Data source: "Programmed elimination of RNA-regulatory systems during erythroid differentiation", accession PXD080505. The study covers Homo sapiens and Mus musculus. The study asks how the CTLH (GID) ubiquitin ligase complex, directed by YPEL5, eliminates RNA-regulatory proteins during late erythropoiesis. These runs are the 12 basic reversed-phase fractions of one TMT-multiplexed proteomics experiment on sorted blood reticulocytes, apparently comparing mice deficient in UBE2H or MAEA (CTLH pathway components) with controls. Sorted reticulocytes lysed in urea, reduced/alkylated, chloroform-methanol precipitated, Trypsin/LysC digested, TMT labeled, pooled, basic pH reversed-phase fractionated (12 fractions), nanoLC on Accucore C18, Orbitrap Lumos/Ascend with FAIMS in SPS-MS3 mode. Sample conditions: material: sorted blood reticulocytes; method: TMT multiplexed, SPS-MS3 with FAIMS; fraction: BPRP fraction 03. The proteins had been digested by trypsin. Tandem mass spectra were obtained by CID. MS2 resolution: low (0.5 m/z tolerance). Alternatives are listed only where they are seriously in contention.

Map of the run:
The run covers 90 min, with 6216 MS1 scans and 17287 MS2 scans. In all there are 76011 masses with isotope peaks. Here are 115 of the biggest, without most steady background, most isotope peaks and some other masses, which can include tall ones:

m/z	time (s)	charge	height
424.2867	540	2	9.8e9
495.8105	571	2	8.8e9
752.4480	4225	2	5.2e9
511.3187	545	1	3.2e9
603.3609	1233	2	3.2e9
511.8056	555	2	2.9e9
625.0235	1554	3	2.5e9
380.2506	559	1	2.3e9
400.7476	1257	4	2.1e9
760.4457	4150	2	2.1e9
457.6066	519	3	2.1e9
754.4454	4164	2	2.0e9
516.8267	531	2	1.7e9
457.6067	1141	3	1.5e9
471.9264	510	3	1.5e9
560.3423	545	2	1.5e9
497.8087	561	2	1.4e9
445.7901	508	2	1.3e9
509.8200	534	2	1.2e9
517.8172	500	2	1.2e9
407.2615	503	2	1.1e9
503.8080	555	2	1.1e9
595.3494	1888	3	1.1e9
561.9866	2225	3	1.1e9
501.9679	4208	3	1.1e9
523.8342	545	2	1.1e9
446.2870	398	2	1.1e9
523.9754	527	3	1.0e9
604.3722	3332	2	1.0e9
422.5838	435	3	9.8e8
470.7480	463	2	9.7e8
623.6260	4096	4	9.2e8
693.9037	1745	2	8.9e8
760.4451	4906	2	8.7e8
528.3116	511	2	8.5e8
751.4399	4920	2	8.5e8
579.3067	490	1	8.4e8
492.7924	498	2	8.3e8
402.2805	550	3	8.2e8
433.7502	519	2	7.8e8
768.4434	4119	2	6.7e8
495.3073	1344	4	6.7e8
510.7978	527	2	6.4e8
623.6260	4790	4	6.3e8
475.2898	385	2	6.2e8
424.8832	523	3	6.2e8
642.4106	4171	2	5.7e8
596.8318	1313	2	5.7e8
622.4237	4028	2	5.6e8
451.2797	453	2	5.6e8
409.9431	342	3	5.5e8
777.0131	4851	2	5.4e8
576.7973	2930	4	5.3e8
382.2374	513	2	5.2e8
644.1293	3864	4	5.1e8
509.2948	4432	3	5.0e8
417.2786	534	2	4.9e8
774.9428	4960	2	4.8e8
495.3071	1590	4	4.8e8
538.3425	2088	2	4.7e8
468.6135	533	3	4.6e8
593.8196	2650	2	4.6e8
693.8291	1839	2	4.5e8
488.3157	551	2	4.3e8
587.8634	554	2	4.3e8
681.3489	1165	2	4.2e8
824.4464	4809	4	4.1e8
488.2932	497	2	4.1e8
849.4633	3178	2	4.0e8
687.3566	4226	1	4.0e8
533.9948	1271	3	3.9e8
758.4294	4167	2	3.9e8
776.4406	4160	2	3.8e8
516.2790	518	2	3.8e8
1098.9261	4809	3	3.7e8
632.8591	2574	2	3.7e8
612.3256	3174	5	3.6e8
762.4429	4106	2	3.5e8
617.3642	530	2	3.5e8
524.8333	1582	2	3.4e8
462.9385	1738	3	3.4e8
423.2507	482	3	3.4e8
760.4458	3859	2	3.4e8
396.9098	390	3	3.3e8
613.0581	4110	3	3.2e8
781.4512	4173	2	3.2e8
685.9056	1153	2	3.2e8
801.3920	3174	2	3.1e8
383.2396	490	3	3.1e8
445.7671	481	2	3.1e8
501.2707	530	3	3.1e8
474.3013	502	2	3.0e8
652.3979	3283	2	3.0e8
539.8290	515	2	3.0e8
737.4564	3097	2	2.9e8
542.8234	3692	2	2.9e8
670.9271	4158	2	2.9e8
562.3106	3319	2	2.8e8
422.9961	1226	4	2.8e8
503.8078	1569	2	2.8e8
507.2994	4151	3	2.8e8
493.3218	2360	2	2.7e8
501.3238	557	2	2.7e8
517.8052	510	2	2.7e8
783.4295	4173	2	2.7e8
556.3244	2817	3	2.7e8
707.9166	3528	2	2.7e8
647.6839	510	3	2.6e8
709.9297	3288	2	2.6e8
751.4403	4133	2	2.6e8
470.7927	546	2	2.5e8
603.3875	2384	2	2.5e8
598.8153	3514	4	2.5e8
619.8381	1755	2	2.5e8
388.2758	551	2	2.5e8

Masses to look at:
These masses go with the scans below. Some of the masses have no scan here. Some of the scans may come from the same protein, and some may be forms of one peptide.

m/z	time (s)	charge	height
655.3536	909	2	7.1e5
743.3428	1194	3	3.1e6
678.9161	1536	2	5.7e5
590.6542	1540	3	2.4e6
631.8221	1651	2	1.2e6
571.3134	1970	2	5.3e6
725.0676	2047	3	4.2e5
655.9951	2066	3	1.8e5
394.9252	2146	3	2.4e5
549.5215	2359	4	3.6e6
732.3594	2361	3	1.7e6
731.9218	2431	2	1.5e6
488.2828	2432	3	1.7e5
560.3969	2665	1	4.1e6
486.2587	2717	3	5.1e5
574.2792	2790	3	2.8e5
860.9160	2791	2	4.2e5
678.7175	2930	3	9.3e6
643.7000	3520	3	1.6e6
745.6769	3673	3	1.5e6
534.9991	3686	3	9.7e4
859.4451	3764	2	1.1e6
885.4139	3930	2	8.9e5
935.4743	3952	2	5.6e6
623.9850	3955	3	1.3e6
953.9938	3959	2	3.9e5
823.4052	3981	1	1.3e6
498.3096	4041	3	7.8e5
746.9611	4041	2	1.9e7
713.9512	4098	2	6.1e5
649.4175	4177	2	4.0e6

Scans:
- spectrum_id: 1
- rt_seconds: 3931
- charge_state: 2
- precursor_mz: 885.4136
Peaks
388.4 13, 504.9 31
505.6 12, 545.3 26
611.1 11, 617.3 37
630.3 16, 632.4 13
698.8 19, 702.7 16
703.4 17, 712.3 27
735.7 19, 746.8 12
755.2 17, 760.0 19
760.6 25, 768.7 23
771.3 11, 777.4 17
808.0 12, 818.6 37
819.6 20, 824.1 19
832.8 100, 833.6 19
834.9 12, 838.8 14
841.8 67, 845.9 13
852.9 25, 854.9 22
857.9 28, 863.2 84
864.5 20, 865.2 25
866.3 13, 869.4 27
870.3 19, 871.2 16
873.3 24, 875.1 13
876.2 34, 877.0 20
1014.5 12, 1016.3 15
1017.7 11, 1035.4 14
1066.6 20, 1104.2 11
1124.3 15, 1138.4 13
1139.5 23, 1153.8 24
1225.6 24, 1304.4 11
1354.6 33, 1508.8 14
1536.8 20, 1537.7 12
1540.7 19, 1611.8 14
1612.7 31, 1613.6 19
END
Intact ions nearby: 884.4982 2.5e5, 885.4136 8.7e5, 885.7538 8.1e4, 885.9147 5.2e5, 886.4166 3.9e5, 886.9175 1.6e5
Proposed sequence: none found

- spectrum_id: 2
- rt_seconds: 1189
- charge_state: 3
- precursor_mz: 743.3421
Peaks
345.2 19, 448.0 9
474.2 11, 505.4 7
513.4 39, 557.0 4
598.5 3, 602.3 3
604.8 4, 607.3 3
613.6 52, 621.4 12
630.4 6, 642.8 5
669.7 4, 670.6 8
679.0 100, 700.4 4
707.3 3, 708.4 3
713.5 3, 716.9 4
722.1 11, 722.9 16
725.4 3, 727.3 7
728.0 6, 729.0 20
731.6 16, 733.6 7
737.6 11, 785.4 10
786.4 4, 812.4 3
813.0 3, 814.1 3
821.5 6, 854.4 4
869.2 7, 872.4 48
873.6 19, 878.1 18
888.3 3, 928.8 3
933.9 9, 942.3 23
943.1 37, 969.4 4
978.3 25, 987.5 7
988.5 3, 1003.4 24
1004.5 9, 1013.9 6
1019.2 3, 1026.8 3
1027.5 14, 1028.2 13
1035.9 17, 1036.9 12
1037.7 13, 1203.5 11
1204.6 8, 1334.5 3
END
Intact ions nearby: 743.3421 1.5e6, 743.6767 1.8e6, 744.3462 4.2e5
Proposed sequence: not identified

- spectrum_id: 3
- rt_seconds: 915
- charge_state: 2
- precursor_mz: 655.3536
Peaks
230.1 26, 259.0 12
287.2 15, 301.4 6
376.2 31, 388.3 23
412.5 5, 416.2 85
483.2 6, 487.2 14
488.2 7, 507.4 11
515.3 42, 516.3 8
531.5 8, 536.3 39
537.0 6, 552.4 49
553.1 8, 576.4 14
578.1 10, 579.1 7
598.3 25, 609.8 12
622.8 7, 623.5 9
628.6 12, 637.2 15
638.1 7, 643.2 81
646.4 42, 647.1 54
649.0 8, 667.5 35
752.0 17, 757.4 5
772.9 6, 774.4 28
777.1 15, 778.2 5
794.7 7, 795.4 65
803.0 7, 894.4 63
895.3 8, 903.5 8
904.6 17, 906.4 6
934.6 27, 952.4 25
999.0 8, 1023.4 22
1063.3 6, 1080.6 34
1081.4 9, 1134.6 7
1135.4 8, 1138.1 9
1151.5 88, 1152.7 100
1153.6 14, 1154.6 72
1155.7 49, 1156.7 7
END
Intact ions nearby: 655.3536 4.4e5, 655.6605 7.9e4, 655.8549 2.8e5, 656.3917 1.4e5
Proposed sequence: [+229.1629]-GEVQMC[+57.0215]K[+229.1629], very strong, 99%
From: V-type immunoglobulin domain-containing suppressor of T-cell activation (Vsir, Q9D659)
Peaks accounted for:
ion	m/z
y(1)	376.2
y(2)	536.3
y(3)	667.5
y(4)	795.4
y(5)	894.4
y(6)	1023.4
b(1)	287.2
b(2)	416.2
b(3)	515.3
b(4)	643.2
b(5)	774.4
b(6)	934.6
b(5)-NH3	757.4
a(2)	388.3
a(3)	487.2
a(6)	906.4
p-H2O^2+	646.4
b(3) isotope	516.3
y(5) isotope	895.3

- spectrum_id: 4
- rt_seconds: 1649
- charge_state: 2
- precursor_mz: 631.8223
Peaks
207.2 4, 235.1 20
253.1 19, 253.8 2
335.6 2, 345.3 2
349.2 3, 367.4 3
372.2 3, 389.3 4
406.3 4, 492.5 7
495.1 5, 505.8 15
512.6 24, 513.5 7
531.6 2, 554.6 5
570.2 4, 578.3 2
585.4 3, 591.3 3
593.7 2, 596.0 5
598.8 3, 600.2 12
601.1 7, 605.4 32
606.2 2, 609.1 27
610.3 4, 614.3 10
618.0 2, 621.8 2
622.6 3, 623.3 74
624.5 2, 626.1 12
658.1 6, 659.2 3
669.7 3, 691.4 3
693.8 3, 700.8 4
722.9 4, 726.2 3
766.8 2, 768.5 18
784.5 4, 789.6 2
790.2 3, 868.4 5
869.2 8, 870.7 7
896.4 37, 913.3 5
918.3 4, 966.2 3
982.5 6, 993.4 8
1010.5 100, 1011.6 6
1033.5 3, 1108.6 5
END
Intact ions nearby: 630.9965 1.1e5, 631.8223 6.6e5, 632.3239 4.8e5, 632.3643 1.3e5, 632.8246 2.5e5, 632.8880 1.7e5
Proposed sequence: [+229.1629]-DFIYQNPH, very strong, 99%
From: Protein arginine N-methyltransferase 3 (Prmt3, Q922H1)
Peaks accounted for:
ion	m/z
y(2)	253.1
b(1)	345.3
b(3)	605.4
b(4)	768.5
b(5)	896.4
b(6)	1010.5
y(2)-H2O	235.1
y(3)-H2O	349.2
b(6)-NH3	993.4
a(5)	868.4
b(3) isotope	606.2
b(6) isotope	1011.6

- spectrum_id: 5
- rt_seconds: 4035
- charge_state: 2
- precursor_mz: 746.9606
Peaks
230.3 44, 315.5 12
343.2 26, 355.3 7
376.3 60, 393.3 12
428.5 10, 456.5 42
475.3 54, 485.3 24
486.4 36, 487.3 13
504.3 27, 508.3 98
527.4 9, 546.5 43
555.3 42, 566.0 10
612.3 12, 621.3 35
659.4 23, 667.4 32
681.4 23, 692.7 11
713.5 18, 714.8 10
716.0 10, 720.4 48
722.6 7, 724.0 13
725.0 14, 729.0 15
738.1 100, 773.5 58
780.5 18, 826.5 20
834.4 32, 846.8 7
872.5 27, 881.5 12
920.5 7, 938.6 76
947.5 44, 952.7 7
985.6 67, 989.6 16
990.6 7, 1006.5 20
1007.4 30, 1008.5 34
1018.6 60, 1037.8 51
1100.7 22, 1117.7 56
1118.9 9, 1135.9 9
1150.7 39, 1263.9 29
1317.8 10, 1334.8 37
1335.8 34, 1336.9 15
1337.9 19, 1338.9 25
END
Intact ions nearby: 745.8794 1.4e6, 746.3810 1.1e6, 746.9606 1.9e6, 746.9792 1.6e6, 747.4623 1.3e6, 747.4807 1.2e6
Proposed sequence: [+229.1629]-YDLVNLAVK[+229.1629], very strong, 99%
From: Metalloreductase STEAP3 (Steap3, Q8CI59)
Peaks accounted for:
ion	m/z
y(1)	376.3
y(2)	475.3
y(3)	546.5
y(4)	659.4
y(5)	773.5
y(6)	872.5
y(7)	985.6
y(8)	1100.7
b(1)	393.3
b(2)	508.3
b(3)	621.3
b(4)	720.4
b(5)	834.4
b(6)	947.5
b(7)	1018.6
b(8)	1117.7
p-H2O^2+	738.1

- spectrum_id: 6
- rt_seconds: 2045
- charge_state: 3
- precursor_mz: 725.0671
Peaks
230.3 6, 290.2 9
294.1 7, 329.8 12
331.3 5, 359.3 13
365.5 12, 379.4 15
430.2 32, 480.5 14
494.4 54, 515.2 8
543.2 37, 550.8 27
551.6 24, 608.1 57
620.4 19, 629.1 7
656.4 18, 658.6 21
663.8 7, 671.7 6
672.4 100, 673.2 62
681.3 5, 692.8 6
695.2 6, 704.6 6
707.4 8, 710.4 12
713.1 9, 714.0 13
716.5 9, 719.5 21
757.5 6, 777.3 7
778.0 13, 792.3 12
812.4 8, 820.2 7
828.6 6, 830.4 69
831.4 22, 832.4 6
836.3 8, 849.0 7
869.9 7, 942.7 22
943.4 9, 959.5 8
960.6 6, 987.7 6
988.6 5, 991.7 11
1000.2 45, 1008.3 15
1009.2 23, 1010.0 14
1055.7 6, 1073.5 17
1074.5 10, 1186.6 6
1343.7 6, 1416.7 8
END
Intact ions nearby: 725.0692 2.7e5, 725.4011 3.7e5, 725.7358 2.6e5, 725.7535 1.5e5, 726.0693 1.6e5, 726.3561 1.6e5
Proposed sequence: [+229.1629]-K[+229.1629]AVTELNEPLSNEDR, very strong, 99%
From: 14-3-3 protein eta (Ywhah, P68510)
Peaks accounted for:
ion	m/z
y(2)	290.2
y(5)	620.4
y(7)	830.4
y(8)	959.5
y(8)^2+	480.5
y(9)	1073.5
y(10)	1186.6
y(12)	1416.7
b(2)^2+	329.8
b(3)	757.5
b(3)^2+	379.4
b(4)^2+	430.2
b(5)	987.7
b(5)^2+	494.4
b(6)^2+	550.8
b(7)^2+	608.1
b(8)	1343.7
b(8)^2+	672.4
b(13)^2+	942.7
b(14)^2+	1000.2
y(4)-H2O	515.2
y(6)-NH3	716.5
b(2) or y(11)^2+	658.6
p-H2O^3+	719.5
y(7) isotope	831.4
y(8) isotope	960.6
y(9) isotope	1074.5

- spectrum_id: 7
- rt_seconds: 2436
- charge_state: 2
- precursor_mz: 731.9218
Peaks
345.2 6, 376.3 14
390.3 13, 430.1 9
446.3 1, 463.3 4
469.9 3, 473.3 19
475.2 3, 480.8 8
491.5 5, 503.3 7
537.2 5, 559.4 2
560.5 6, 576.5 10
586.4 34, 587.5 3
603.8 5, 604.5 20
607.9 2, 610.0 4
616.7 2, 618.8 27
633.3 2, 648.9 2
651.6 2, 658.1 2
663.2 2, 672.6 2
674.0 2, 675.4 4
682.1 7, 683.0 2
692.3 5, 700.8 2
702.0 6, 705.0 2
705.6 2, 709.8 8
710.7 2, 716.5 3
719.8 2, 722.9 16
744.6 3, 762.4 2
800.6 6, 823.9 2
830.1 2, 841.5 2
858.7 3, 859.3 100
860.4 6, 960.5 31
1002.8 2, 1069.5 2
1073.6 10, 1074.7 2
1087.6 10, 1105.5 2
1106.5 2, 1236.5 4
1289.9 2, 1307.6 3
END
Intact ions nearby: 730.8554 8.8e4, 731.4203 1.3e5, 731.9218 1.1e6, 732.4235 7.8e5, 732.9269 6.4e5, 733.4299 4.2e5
Proposed sequence: ILYLTPEQEK[+229.1629], very strong, 99%
From: Eukaryotic peptide chain release factor subunit 1 (Etf1, Q8BWY3)
Peaks accounted for:
ion	m/z
y(1)	376.3
y(3)	633.3
y(4)	762.4
y(5)	859.3
y(5)^2+	430.1
y(6)	960.5
y(6)^2+	480.8
y(7)	1073.6
y(7)^2+	537.2
y(8)^2+	618.8
y(9)^2+	675.4
b(3)	390.3
b(4)	503.3
b(5)	604.5
b(9)	1087.6
y(5)-H2O	841.5
b(5)-H2O	586.4
b(9)-H2O	1069.5
p-H2O^2+	722.9
b(5)-H2O isotope	587.5
y(5) isotope	860.4
y(7) isotope	1074.7

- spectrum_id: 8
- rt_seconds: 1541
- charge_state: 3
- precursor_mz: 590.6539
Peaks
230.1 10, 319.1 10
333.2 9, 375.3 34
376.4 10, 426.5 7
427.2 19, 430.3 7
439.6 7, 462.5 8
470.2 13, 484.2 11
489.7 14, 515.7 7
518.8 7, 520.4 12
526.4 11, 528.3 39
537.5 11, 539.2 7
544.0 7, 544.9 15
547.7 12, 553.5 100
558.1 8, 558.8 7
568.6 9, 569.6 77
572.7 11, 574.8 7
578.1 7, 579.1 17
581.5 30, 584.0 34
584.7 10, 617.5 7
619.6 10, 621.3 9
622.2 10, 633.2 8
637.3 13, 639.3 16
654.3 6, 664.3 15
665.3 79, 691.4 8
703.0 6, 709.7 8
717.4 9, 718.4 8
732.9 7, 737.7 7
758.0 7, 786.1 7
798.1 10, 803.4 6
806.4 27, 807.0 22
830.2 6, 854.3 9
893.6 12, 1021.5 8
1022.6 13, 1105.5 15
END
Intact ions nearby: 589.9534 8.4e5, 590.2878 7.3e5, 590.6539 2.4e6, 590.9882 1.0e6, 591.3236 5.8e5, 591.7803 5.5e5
Proposed sequence: [+229.1629]-GLQHPDTQQTFIR, strong, 90%
From: Transmembrane and coiled-coil domain-containing protein 6 (Tmco6, Q8BQX5)
Peaks accounted for:
ion	m/z
y(5)	664.3
y(7)	893.6
y(9)	1105.5
y(9)^2+	553.5
y(10)^2+	622.2
b(3)	528.3
b(4)	665.3
b(7)^2+	489.7
b(6)-H2O^2+	430.3
b(11)-H2O^2+	732.9
p-H2O^3+	584.7

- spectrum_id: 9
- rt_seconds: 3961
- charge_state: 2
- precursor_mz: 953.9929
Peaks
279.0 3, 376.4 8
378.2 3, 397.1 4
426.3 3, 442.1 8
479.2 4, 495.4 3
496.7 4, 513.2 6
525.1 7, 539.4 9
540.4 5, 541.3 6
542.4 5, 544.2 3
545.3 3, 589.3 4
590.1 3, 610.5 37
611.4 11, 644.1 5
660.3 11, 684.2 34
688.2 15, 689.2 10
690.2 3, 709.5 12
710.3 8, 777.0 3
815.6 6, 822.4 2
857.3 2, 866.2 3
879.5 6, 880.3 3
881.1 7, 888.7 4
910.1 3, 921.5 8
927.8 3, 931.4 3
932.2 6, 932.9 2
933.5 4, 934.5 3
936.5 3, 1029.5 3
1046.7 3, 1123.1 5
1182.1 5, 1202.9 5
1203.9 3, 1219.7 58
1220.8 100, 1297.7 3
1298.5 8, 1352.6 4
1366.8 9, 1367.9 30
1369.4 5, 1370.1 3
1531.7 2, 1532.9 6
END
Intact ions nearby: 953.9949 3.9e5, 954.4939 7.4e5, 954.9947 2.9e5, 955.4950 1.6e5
Proposed sequence: YDYVFPENGLVAYK[+229.1629], very strong, 99%
From: Phosphomannomutase 2 (Pmm2, Q9Z2M7)
Peaks accounted for:
ion	m/z
y(1)	376.4
y(2)	539.4
y(3)	610.5
y(4)	709.5
y(5)	822.4
y(6)	879.5
y(9)	1219.7
y(10)	1366.8
y(10)^2+	684.2
b(2)	279.0
b(3)	442.1
b(4)	541.3
b(5)	688.2
b(11)	1297.7
b(13)	1531.7
a(4)	513.2
a(5)	660.3
y(3) isotope	611.4

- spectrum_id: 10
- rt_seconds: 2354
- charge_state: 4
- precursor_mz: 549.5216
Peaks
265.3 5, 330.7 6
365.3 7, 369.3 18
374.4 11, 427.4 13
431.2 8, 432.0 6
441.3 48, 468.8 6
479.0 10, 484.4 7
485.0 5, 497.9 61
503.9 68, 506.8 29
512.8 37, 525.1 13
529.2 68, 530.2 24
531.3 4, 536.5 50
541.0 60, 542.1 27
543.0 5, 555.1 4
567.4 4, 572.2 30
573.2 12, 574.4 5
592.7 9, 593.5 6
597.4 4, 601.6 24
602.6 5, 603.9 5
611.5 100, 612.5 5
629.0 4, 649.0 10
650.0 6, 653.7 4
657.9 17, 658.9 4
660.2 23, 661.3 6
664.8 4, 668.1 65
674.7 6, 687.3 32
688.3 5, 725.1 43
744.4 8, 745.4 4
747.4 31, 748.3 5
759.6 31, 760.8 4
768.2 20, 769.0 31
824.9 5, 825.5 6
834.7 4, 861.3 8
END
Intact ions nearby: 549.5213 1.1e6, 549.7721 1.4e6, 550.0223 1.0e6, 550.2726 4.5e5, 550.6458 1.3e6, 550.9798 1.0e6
Proposed sequence: [+229.1629]-NIDDGHIININSMC[+57.0215]GHR, very strong, 99%
From: Dehydrogenase/reductase SDR family member 11 (Dhrs11, Q3U0B3)
Peaks accounted for:
ion	m/z
y(3)	369.3
y(4)	529.2
y(5)	660.2
y(6)	747.4
y(6)^2+	374.4
y(7)	861.3
y(7)^2+	431.2
y(10)^2+	601.6
y(11)^2+	657.9
y(13)^3+	503.9
b(3)	572.2
b(4)	687.3
b(5)	744.4
b(6)^2+	441.3
b(7)^2+	497.9
b(9)^2+	611.5
b(10)^2+	668.1
b(11)^2+	725.1
b(12)^2+	768.2
y(11)-H2O^2+	649.0
y(4) isotope	530.2
b(3) isotope	573.2
y(5) isotope	661.3
b(4) isotope	688.3
b(5) isotope	745.4
y(6) isotope	748.3

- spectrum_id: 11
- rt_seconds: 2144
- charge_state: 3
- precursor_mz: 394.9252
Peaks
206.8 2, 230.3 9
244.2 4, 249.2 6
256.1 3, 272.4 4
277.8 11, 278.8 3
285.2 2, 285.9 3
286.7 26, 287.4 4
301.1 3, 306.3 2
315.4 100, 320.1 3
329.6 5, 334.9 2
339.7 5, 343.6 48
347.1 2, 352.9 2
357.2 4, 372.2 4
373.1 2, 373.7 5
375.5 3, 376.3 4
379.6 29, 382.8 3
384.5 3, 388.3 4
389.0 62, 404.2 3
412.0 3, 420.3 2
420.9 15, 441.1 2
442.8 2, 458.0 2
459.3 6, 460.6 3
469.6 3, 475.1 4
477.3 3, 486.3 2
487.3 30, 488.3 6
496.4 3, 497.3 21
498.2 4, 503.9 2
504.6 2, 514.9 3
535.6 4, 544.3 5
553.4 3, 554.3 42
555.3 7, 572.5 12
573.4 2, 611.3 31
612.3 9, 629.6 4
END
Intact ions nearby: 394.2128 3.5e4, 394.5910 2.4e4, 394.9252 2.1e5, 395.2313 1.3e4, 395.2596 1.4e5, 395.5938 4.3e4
Proposed sequence: [+229.1629]-IPGGGIT[-18.0106]K[+229.1629], strong, 90%
From: Proteasome assembly chaperone 2 (Psmg2, Q9EST4)
Peaks accounted for:
ion	m/z
y(1)	376.3
y(2)	459.3
y(2)^2+	230.3
y(3)	572.5
y(3)^2+	286.7
y(4)^2+	315.4
y(5)^2+	343.6
y(7)^2+	420.9
b(3)	497.3
b(4)	554.3
b(4)^2+	277.8
b(5)	611.3
p-H2O^3+	389.0
b(3) isotope	498.2
y(3) isotope	573.4
b(5) isotope	612.3

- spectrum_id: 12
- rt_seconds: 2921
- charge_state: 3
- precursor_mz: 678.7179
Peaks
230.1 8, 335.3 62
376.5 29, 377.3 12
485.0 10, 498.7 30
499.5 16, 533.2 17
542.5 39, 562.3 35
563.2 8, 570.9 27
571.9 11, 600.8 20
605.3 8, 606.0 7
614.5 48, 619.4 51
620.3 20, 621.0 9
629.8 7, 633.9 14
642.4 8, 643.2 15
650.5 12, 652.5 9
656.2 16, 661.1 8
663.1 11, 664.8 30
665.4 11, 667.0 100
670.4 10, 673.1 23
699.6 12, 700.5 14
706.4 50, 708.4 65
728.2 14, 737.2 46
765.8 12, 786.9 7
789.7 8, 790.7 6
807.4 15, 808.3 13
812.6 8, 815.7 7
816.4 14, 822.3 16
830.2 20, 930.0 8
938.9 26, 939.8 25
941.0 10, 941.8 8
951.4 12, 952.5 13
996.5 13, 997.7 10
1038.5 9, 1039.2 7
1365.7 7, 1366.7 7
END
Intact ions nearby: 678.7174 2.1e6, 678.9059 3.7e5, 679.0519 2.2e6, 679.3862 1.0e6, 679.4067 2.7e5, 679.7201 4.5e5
Proposed sequence: [+229.1629]-ARPDTLLSGSTSGWK[+229.1629], very strong, 99%
From: Dehydrogenase/reductase SDR family member 11 (Dhrs11, Q3U0B3)
Peaks accounted for:
ion	m/z
y(2)	562.3
y(3)	619.4
y(4)	706.4
y(5)	807.4
y(7)	951.4
y(8)	1038.5
y(11)	1365.7
y(13)^2+	789.7
b(4)^2+	335.3
b(7)	996.5
b(7)^2+	498.7
b(8)^2+	542.5
b(9)^2+	570.9
b(10)^2+	614.5
b(11)^2+	664.8
b(12)^2+	708.4
b(13)^2+	737.2
b(14)^2+	830.2
b(10)-H2O^2+	605.3
b(12)-H2O^2+	699.6
y(2) isotope	563.2
y(3) isotope	620.3
b(7) isotope	997.7
y(11) isotope	1366.7

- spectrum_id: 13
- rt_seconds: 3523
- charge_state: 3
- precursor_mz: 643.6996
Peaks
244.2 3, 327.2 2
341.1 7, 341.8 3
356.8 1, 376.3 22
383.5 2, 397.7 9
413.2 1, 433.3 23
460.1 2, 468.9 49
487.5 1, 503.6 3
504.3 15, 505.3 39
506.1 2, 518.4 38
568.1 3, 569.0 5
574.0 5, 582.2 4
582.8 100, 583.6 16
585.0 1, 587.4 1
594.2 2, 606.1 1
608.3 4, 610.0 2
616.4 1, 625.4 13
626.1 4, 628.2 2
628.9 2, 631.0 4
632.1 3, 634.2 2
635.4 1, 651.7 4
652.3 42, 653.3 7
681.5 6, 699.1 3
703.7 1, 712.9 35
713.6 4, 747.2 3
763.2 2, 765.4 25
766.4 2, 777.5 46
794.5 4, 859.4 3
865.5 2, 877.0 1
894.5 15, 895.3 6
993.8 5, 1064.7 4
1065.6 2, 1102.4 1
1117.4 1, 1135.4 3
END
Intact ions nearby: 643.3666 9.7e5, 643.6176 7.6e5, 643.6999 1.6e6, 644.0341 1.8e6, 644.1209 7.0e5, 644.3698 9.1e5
Proposed sequence: [+229.1629]-EANHLAAVEIFEK[+229.1629], very strong, 99%
From: NEDD4-binding protein 2-like 2 (N4bp2, F8VQG7)
Peaks accounted for:
ion	m/z
y(1)	376.3
y(2)	505.3
y(3)	652.3
y(4)	765.4
y(5)	894.5
y(7)	1064.7
y(9)^2+	625.4
b(4)^2+	341.1
b(5)	794.5
b(5)^2+	397.7
b(6)	865.5
b(6)^2+	433.3
b(7)^2+	468.9
b(8)^2+	518.4
b(9)^2+	582.8
b(11)^2+	712.9
b(12)^2+	777.5
y(2) isotope	506.1
y(4) isotope	766.4
y(5) isotope	895.3
y(7) isotope	1065.6

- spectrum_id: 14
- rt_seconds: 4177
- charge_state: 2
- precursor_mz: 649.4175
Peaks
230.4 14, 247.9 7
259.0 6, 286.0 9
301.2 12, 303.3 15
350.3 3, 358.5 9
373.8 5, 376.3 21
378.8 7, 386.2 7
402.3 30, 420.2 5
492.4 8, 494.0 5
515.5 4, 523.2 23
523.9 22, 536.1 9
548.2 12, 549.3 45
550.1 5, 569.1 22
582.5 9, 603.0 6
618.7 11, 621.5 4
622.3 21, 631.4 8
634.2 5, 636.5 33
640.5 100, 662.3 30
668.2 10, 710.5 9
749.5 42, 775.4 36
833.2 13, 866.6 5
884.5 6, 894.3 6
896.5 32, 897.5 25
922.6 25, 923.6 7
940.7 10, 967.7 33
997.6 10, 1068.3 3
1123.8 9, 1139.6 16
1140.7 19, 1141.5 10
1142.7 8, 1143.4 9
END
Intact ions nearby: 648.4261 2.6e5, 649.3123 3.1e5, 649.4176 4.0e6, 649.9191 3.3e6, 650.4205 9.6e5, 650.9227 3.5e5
Proposed sequence: [+229.1629]-TAFLIFK[+229.1629], very strong, 99%
From: Two pore calcium channel protein 1 (Tpcn1, Q9EQJ0)
Peaks accounted for:
ion	m/z
y(1)	376.3
y(2)	523.2
y(3)	636.5
y(4)	749.5
y(5)	896.5
y(6)	967.7
b(2)	402.3
b(3)	549.3
b(4)	662.3
b(5)	775.4
b(6)	922.6
a(1)	303.3
p-H2O^2+	640.5
b(6) isotope	923.6

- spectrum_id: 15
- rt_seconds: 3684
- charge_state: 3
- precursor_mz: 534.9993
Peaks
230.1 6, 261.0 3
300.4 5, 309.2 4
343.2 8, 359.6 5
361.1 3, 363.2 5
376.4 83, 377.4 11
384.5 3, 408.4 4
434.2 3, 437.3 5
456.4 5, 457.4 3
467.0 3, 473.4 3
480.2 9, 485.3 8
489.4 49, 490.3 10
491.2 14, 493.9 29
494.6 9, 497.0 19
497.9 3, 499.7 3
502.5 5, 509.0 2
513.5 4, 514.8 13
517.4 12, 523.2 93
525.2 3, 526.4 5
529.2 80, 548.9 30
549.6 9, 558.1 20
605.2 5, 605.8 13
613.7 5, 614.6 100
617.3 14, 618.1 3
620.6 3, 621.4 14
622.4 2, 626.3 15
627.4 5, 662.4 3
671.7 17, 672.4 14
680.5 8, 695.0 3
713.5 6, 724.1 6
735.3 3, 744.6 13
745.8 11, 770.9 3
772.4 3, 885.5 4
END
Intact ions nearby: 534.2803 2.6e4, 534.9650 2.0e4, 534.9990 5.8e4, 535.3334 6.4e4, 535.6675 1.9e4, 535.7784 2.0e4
Proposed sequence: [+229.1629]-IIGLSGDTQLK[+229.1629], very strong, 99%
From: Interferon-induced helicase C domain-containing protein 1 (Ifih1, Q8R5F7)
Peaks accounted for:
ion	m/z
y(1)	376.4
y(3)	617.3
b(1)	343.2
b(2)	456.4
b(4)	626.3
b(5)	713.5
b(7)	885.5
b(8)^2+	493.9
b(9)^2+	558.1
b(10)^2+	614.6
y(7)-H2O^2+	480.2
b(9)-H2O^2+	548.9
a(3)	485.3
y(2) or y(7)^2+	489.4
p-H2O^3+	529.2
y(1) isotope	377.4
y(3) isotope	618.1
b(4) isotope	627.4

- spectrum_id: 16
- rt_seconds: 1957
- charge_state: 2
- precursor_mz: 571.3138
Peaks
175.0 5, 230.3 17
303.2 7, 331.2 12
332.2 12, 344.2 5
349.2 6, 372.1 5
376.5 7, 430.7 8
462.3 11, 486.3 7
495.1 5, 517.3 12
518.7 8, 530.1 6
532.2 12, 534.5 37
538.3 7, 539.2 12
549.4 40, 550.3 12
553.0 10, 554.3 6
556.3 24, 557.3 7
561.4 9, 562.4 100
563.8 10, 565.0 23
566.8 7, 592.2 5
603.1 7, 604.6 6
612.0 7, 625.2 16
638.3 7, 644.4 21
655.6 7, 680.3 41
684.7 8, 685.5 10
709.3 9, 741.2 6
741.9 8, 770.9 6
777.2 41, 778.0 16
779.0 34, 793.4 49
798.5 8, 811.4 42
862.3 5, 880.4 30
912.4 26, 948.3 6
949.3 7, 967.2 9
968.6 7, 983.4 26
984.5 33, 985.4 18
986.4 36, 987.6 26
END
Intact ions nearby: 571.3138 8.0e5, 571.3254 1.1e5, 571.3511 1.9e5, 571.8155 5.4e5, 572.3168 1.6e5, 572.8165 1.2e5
Proposed sequence: [+229.1629]-TWYLSSR, very strong, 99%
From: V-type immunoglobulin domain-containing suppressor of T-cell activation (Vsir, Q9D659)
Peaks accounted for:
ion	m/z
y(1)	175.0
y(3)	349.2
y(4)	462.3
y(5)	625.2
y(6)	811.4
b(1)	331.2
b(2)	517.3
b(3)	680.3
b(4)	793.4
b(5)	880.4
b(6)	967.2
b(5)-H2O	862.3
b(6)-H2O	949.3
a(1)	303.2
p-H2O^2+	562.4

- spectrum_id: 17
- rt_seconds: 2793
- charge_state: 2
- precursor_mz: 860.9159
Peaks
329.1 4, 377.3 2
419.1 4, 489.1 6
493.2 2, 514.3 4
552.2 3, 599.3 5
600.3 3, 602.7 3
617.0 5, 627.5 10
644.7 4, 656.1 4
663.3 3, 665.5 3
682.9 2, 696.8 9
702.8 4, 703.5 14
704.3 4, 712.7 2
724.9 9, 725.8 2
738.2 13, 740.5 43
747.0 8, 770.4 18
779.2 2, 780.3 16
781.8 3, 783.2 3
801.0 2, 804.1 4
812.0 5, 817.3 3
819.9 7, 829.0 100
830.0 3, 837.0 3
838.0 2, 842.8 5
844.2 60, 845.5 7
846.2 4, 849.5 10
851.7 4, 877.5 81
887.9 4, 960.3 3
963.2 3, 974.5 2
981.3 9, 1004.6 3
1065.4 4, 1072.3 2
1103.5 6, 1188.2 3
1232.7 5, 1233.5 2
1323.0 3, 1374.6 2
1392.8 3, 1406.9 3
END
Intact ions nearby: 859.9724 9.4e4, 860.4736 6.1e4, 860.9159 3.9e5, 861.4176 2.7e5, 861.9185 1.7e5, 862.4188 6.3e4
Proposed sequence: [+229.1629]-VGQILHPEEC[+57.0215]M[+15.9949]Y, very strong, 99%
From: Porphobilinogen deaminase (Hmbs, P22907)
Peaks accounted for:
ion	m/z
y(3)	489.1
y(6)	844.2
y(7)	981.3
b(3)	514.3
b(4)	627.5
b(5)	740.5
b(6)	877.5
b(7)	974.5
b(8)	1103.5
b(9)	1232.7
b(10)	1392.8
b(11)^2+	770.4
a(4)	599.3
a(6)	849.5
y(11)^2+ or b(10)^2+	696.8

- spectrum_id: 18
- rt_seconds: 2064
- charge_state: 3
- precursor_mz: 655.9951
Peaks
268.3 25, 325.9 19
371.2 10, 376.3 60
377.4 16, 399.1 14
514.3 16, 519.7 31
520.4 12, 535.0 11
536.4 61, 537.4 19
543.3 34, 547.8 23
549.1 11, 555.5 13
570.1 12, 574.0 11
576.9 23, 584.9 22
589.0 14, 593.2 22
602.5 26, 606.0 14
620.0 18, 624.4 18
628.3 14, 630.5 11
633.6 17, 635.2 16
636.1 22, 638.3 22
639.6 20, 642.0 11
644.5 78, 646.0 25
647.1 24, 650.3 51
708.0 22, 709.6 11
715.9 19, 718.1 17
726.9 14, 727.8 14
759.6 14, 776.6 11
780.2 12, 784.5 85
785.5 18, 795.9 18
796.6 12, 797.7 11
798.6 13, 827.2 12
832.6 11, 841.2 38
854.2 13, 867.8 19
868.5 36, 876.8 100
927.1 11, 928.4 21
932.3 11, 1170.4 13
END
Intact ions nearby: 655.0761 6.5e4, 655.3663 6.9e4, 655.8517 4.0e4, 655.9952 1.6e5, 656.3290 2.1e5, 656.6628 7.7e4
Proposed sequence: LTALDYHNPSGFNC[+57.0215]K[+229.1629], very strong, 99%
From: RNA transcription, translation and transport factor protein (RTRAF, Q9CQE8)
Peaks accounted for:
ion	m/z
y(1)	376.3
y(2)	536.4
y(3)	650.3
y(3)^2+	325.9
y(7)^2+	519.7
y(10)^2+	726.9
y(11)^2+	784.5
y(12)^2+	841.2
y(13)^2+	876.8
y(14)^2+	927.1
b(5)	514.3
b(8)	928.4
b(13)^2+	715.9
b(14)^2+	795.9
y(1) isotope	377.4
y(2) isotope	537.4

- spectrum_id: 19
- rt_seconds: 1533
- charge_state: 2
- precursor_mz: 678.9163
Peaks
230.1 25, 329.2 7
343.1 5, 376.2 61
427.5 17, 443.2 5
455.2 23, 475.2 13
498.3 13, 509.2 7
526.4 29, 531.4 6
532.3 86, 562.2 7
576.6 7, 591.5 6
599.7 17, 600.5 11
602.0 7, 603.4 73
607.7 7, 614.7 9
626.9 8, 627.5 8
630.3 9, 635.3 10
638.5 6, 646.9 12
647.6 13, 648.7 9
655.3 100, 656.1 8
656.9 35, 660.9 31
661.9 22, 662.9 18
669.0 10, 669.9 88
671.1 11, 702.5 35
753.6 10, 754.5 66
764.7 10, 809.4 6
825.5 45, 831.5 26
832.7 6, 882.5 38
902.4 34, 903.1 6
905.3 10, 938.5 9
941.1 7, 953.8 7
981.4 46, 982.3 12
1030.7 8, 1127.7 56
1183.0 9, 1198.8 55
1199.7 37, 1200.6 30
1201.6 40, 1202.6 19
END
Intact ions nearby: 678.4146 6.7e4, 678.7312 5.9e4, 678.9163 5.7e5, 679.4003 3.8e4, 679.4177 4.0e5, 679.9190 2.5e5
Proposed sequence: [+229.1629]-PQAEVAGVK[+229.1629], very strong, 99%
From: MICAL-like protein 2 (Micall2, Q3TN34)
Peaks accounted for:
ion	m/z
y(1)	376.2
y(2)	475.2
y(3)	532.3
y(4)	603.4
y(5)	702.5
y(6)	831.5
y(7)	902.4
y(8)	1030.7
b(2)	455.2
b(3)	526.4
b(4)	655.3
b(5)	754.5
b(6)	825.5
b(7)	882.5
b(8)	981.4
b(3)-NH3	509.2
a(3)	498.3
p-H2O^2+	669.9
b(8) isotope	982.3

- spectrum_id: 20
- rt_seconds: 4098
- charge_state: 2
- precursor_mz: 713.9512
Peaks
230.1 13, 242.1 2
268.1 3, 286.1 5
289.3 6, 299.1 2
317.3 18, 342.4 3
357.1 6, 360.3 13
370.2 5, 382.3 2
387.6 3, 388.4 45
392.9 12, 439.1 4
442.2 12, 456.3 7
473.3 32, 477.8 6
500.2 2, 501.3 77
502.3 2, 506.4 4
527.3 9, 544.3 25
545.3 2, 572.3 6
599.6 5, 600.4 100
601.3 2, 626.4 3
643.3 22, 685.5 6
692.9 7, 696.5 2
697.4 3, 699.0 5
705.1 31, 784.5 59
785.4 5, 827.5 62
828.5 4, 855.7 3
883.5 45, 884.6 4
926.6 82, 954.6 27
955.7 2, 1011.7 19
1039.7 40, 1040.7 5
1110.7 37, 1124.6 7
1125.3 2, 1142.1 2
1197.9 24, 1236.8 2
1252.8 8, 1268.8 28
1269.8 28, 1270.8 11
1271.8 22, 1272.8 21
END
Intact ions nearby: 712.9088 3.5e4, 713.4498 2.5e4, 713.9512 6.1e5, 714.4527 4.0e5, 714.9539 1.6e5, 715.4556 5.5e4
Proposed sequence: [+229.1629]-SAIVLAVAGLQR, very strong, 99%
From: Porphobilinogen deaminase (Hmbs, P22907)
Peaks accounted for:
ion	m/z
y(4)	473.3
y(5)	544.3
y(6)	643.3
y(8)	827.5
y(9)	926.6
y(10)	1039.7
y(11)	1110.7
b(1)	317.3
b(2)	388.4
b(3)	501.3
b(4)	600.4
b(6)	784.5
b(7)	883.5
b(8)	954.6
b(9)	1011.7
b(11)	1252.8
y(2)-NH3	286.1
y(4)-NH3	456.3
y(5)-NH3	527.3
y(6)-NH3	626.4
y(7)-NH3	697.4
b(2)-H2O	370.2
a(1)	289.3
a(2)	360.3
a(4)	572.3
a(5)	685.5
a(7)	855.7
p-H2O^2+	705.1
b(3) isotope	502.3
y(5) isotope	545.3
b(4) isotope	601.3
b(6) isotope	785.4
y(8) isotope	828.5
b(7) isotope	884.6
b(8) isotope	955.7
y(10) isotope	1040.7

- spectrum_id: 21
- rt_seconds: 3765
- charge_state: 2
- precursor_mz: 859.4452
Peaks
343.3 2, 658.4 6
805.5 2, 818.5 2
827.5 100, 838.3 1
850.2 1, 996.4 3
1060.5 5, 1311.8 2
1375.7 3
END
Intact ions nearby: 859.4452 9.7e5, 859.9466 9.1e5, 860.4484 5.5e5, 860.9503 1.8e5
Proposed sequence: [+229.1629]-IWEPTYTIM[+15.9949]YR, weak, 60%; or something else, weak, 40%
From: E3 ubiquitin-protein ligase HECTD1 (Hectd1, Q69ZR2), if the peptide is right
Peaks accounted for:
ion	m/z
y(8)	1060.5
y(10)	1375.7
b(1)	343.3
b(3)	658.4

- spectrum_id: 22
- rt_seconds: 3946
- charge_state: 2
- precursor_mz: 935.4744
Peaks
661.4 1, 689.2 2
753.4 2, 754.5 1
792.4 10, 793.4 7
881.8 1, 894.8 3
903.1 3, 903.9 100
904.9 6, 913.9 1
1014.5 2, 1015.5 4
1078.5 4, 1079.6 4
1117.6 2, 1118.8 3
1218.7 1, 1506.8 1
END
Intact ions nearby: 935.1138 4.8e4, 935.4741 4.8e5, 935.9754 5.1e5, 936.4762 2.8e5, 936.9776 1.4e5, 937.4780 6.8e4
Proposed sequence: [+229.1629]-AM[+15.9949]GFTPLDMGSLASAR, strong, 90%
From: Metalloreductase STEAP3 (Steap3, Q8CI59)
Peaks accounted for:
ion	m/z
y(7)	661.4
y(8)	792.4
y(11)	1117.6
y(12)	1218.7
b(5)	753.4
b(8)	1078.5
b(5) isotope	754.5

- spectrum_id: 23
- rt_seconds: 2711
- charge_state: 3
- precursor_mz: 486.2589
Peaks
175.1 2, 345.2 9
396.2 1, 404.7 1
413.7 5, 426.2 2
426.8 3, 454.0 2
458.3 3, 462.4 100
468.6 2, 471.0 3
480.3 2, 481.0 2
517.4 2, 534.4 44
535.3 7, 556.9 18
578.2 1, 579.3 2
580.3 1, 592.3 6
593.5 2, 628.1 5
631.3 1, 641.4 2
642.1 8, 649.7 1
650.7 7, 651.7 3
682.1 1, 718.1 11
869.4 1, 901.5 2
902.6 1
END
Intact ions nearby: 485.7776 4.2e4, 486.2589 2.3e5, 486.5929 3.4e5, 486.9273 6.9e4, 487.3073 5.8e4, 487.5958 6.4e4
Proposed sequence: no confident match

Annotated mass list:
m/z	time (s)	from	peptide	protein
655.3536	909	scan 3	[+229.1629]-GEVQMC[+57.0215]K[+229.1629]	Vsir
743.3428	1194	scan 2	unassigned	-
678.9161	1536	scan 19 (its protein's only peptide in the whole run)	[+229.1629]-PQAEVAGVK[+229.1629]	Micall2 (rests on one peptide)
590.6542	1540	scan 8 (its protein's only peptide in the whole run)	[+229.1629]-GLQHPDTQQTFIR	Tmco6 (rests on one peptide)
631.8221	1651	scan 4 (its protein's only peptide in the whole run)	[+229.1629]-DFIYQNPH	Prmt3 (rests on one peptide)
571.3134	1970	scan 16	[+229.1629]-TWYLSSR	Vsir
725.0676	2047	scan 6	[+229.1629]-K[+229.1629]AVTELNEPLSNEDR	Ywhah
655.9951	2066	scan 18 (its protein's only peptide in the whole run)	LTALDYHNPSGFNC[+57.0215]K[+229.1629]	RTRAF (rests on one peptide)
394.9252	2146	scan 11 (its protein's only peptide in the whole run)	[+229.1629]-IPGGGIT[-18.0106]K[+229.1629]	Psmg2 (rests on one peptide)
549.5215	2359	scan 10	[+229.1629]-NIDDGHIININSMC[+57.0215]GHR	Dhrs11
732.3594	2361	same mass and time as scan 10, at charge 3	[+229.1629]-NIDDGHIININSMC[+57.0215]GHR	Dhrs11
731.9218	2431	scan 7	ILYLTPEQEK[+229.1629]	Etf1
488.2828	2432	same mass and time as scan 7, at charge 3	ILYLTPEQEK[+229.1629]	Etf1
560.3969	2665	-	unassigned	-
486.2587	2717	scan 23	unassigned	-
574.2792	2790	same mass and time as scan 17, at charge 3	[+229.1629]-VGQILHPEEC[+57.0215]M[+15.9949]Y	Hmbs
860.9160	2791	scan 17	[+229.1629]-VGQILHPEEC[+57.0215]M[+15.9949]Y	Hmbs
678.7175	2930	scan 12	[+229.1629]-ARPDTLLSGSTSGWK[+229.1629]	Dhrs11
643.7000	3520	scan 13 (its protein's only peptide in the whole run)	[+229.1629]-EANHLAAVEIFEK[+229.1629]	N4bp2 (rests on one peptide)
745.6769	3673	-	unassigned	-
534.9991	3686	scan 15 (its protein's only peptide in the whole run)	[+229.1629]-IIGLSGDTQLK[+229.1629]	Ifih1 (rests on one peptide)
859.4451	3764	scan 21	[+229.1629]-IWEPTYTIM[+15.9949]YR (uncertain)	Hectd1, if the peptide is right
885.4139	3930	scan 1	unassigned	-
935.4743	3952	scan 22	[+229.1629]-AM[+15.9949]GFTPLDMGSLASAR	Steap3
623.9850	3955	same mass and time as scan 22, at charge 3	[+229.1629]-AM[+15.9949]GFTPLDMGSLASAR	Steap3
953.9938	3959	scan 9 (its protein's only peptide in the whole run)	YDYVFPENGLVAYK[+229.1629]	Pmm2 (rests on one peptide)
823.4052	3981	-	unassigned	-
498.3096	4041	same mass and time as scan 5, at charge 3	[+229.1629]-YDLVNLAVK[+229.1629]	Steap3
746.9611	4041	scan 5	[+229.1629]-YDLVNLAVK[+229.1629]	Steap3
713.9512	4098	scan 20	[+229.1629]-SAIVLAVAGLQR	Hmbs
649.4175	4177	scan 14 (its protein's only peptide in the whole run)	[+229.1629]-TAFLIFK[+229.1629]	Tpcn1 (rests on one peptide)

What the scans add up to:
- Scans 3 and 16: 2 peptides of V-type immunoglobulin domain-containing suppressor of T-cell activation (Vsir, Q9D659). These scans cover residues 71-84 of its 308 residues.
- Scans 5 and 22: 2 peptides of Metalloreductase STEAP3 (Steap3, Q8CI59). These scans cover residues 184-199 and 331-339 of its 488 residues.
- Scans 10 and 12: 2 peptides of Dehydrogenase/reductase SDR family member 11 (Dhrs11, Q3U0B3). These scans cover residues 101-115 and 140-156 of its 260 residues.
- Scans 17 and 20: 2 peptides of Porphobilinogen deaminase (Hmbs, P22907). These scans cover residues 184-195 and 202-213 of its 361 residues.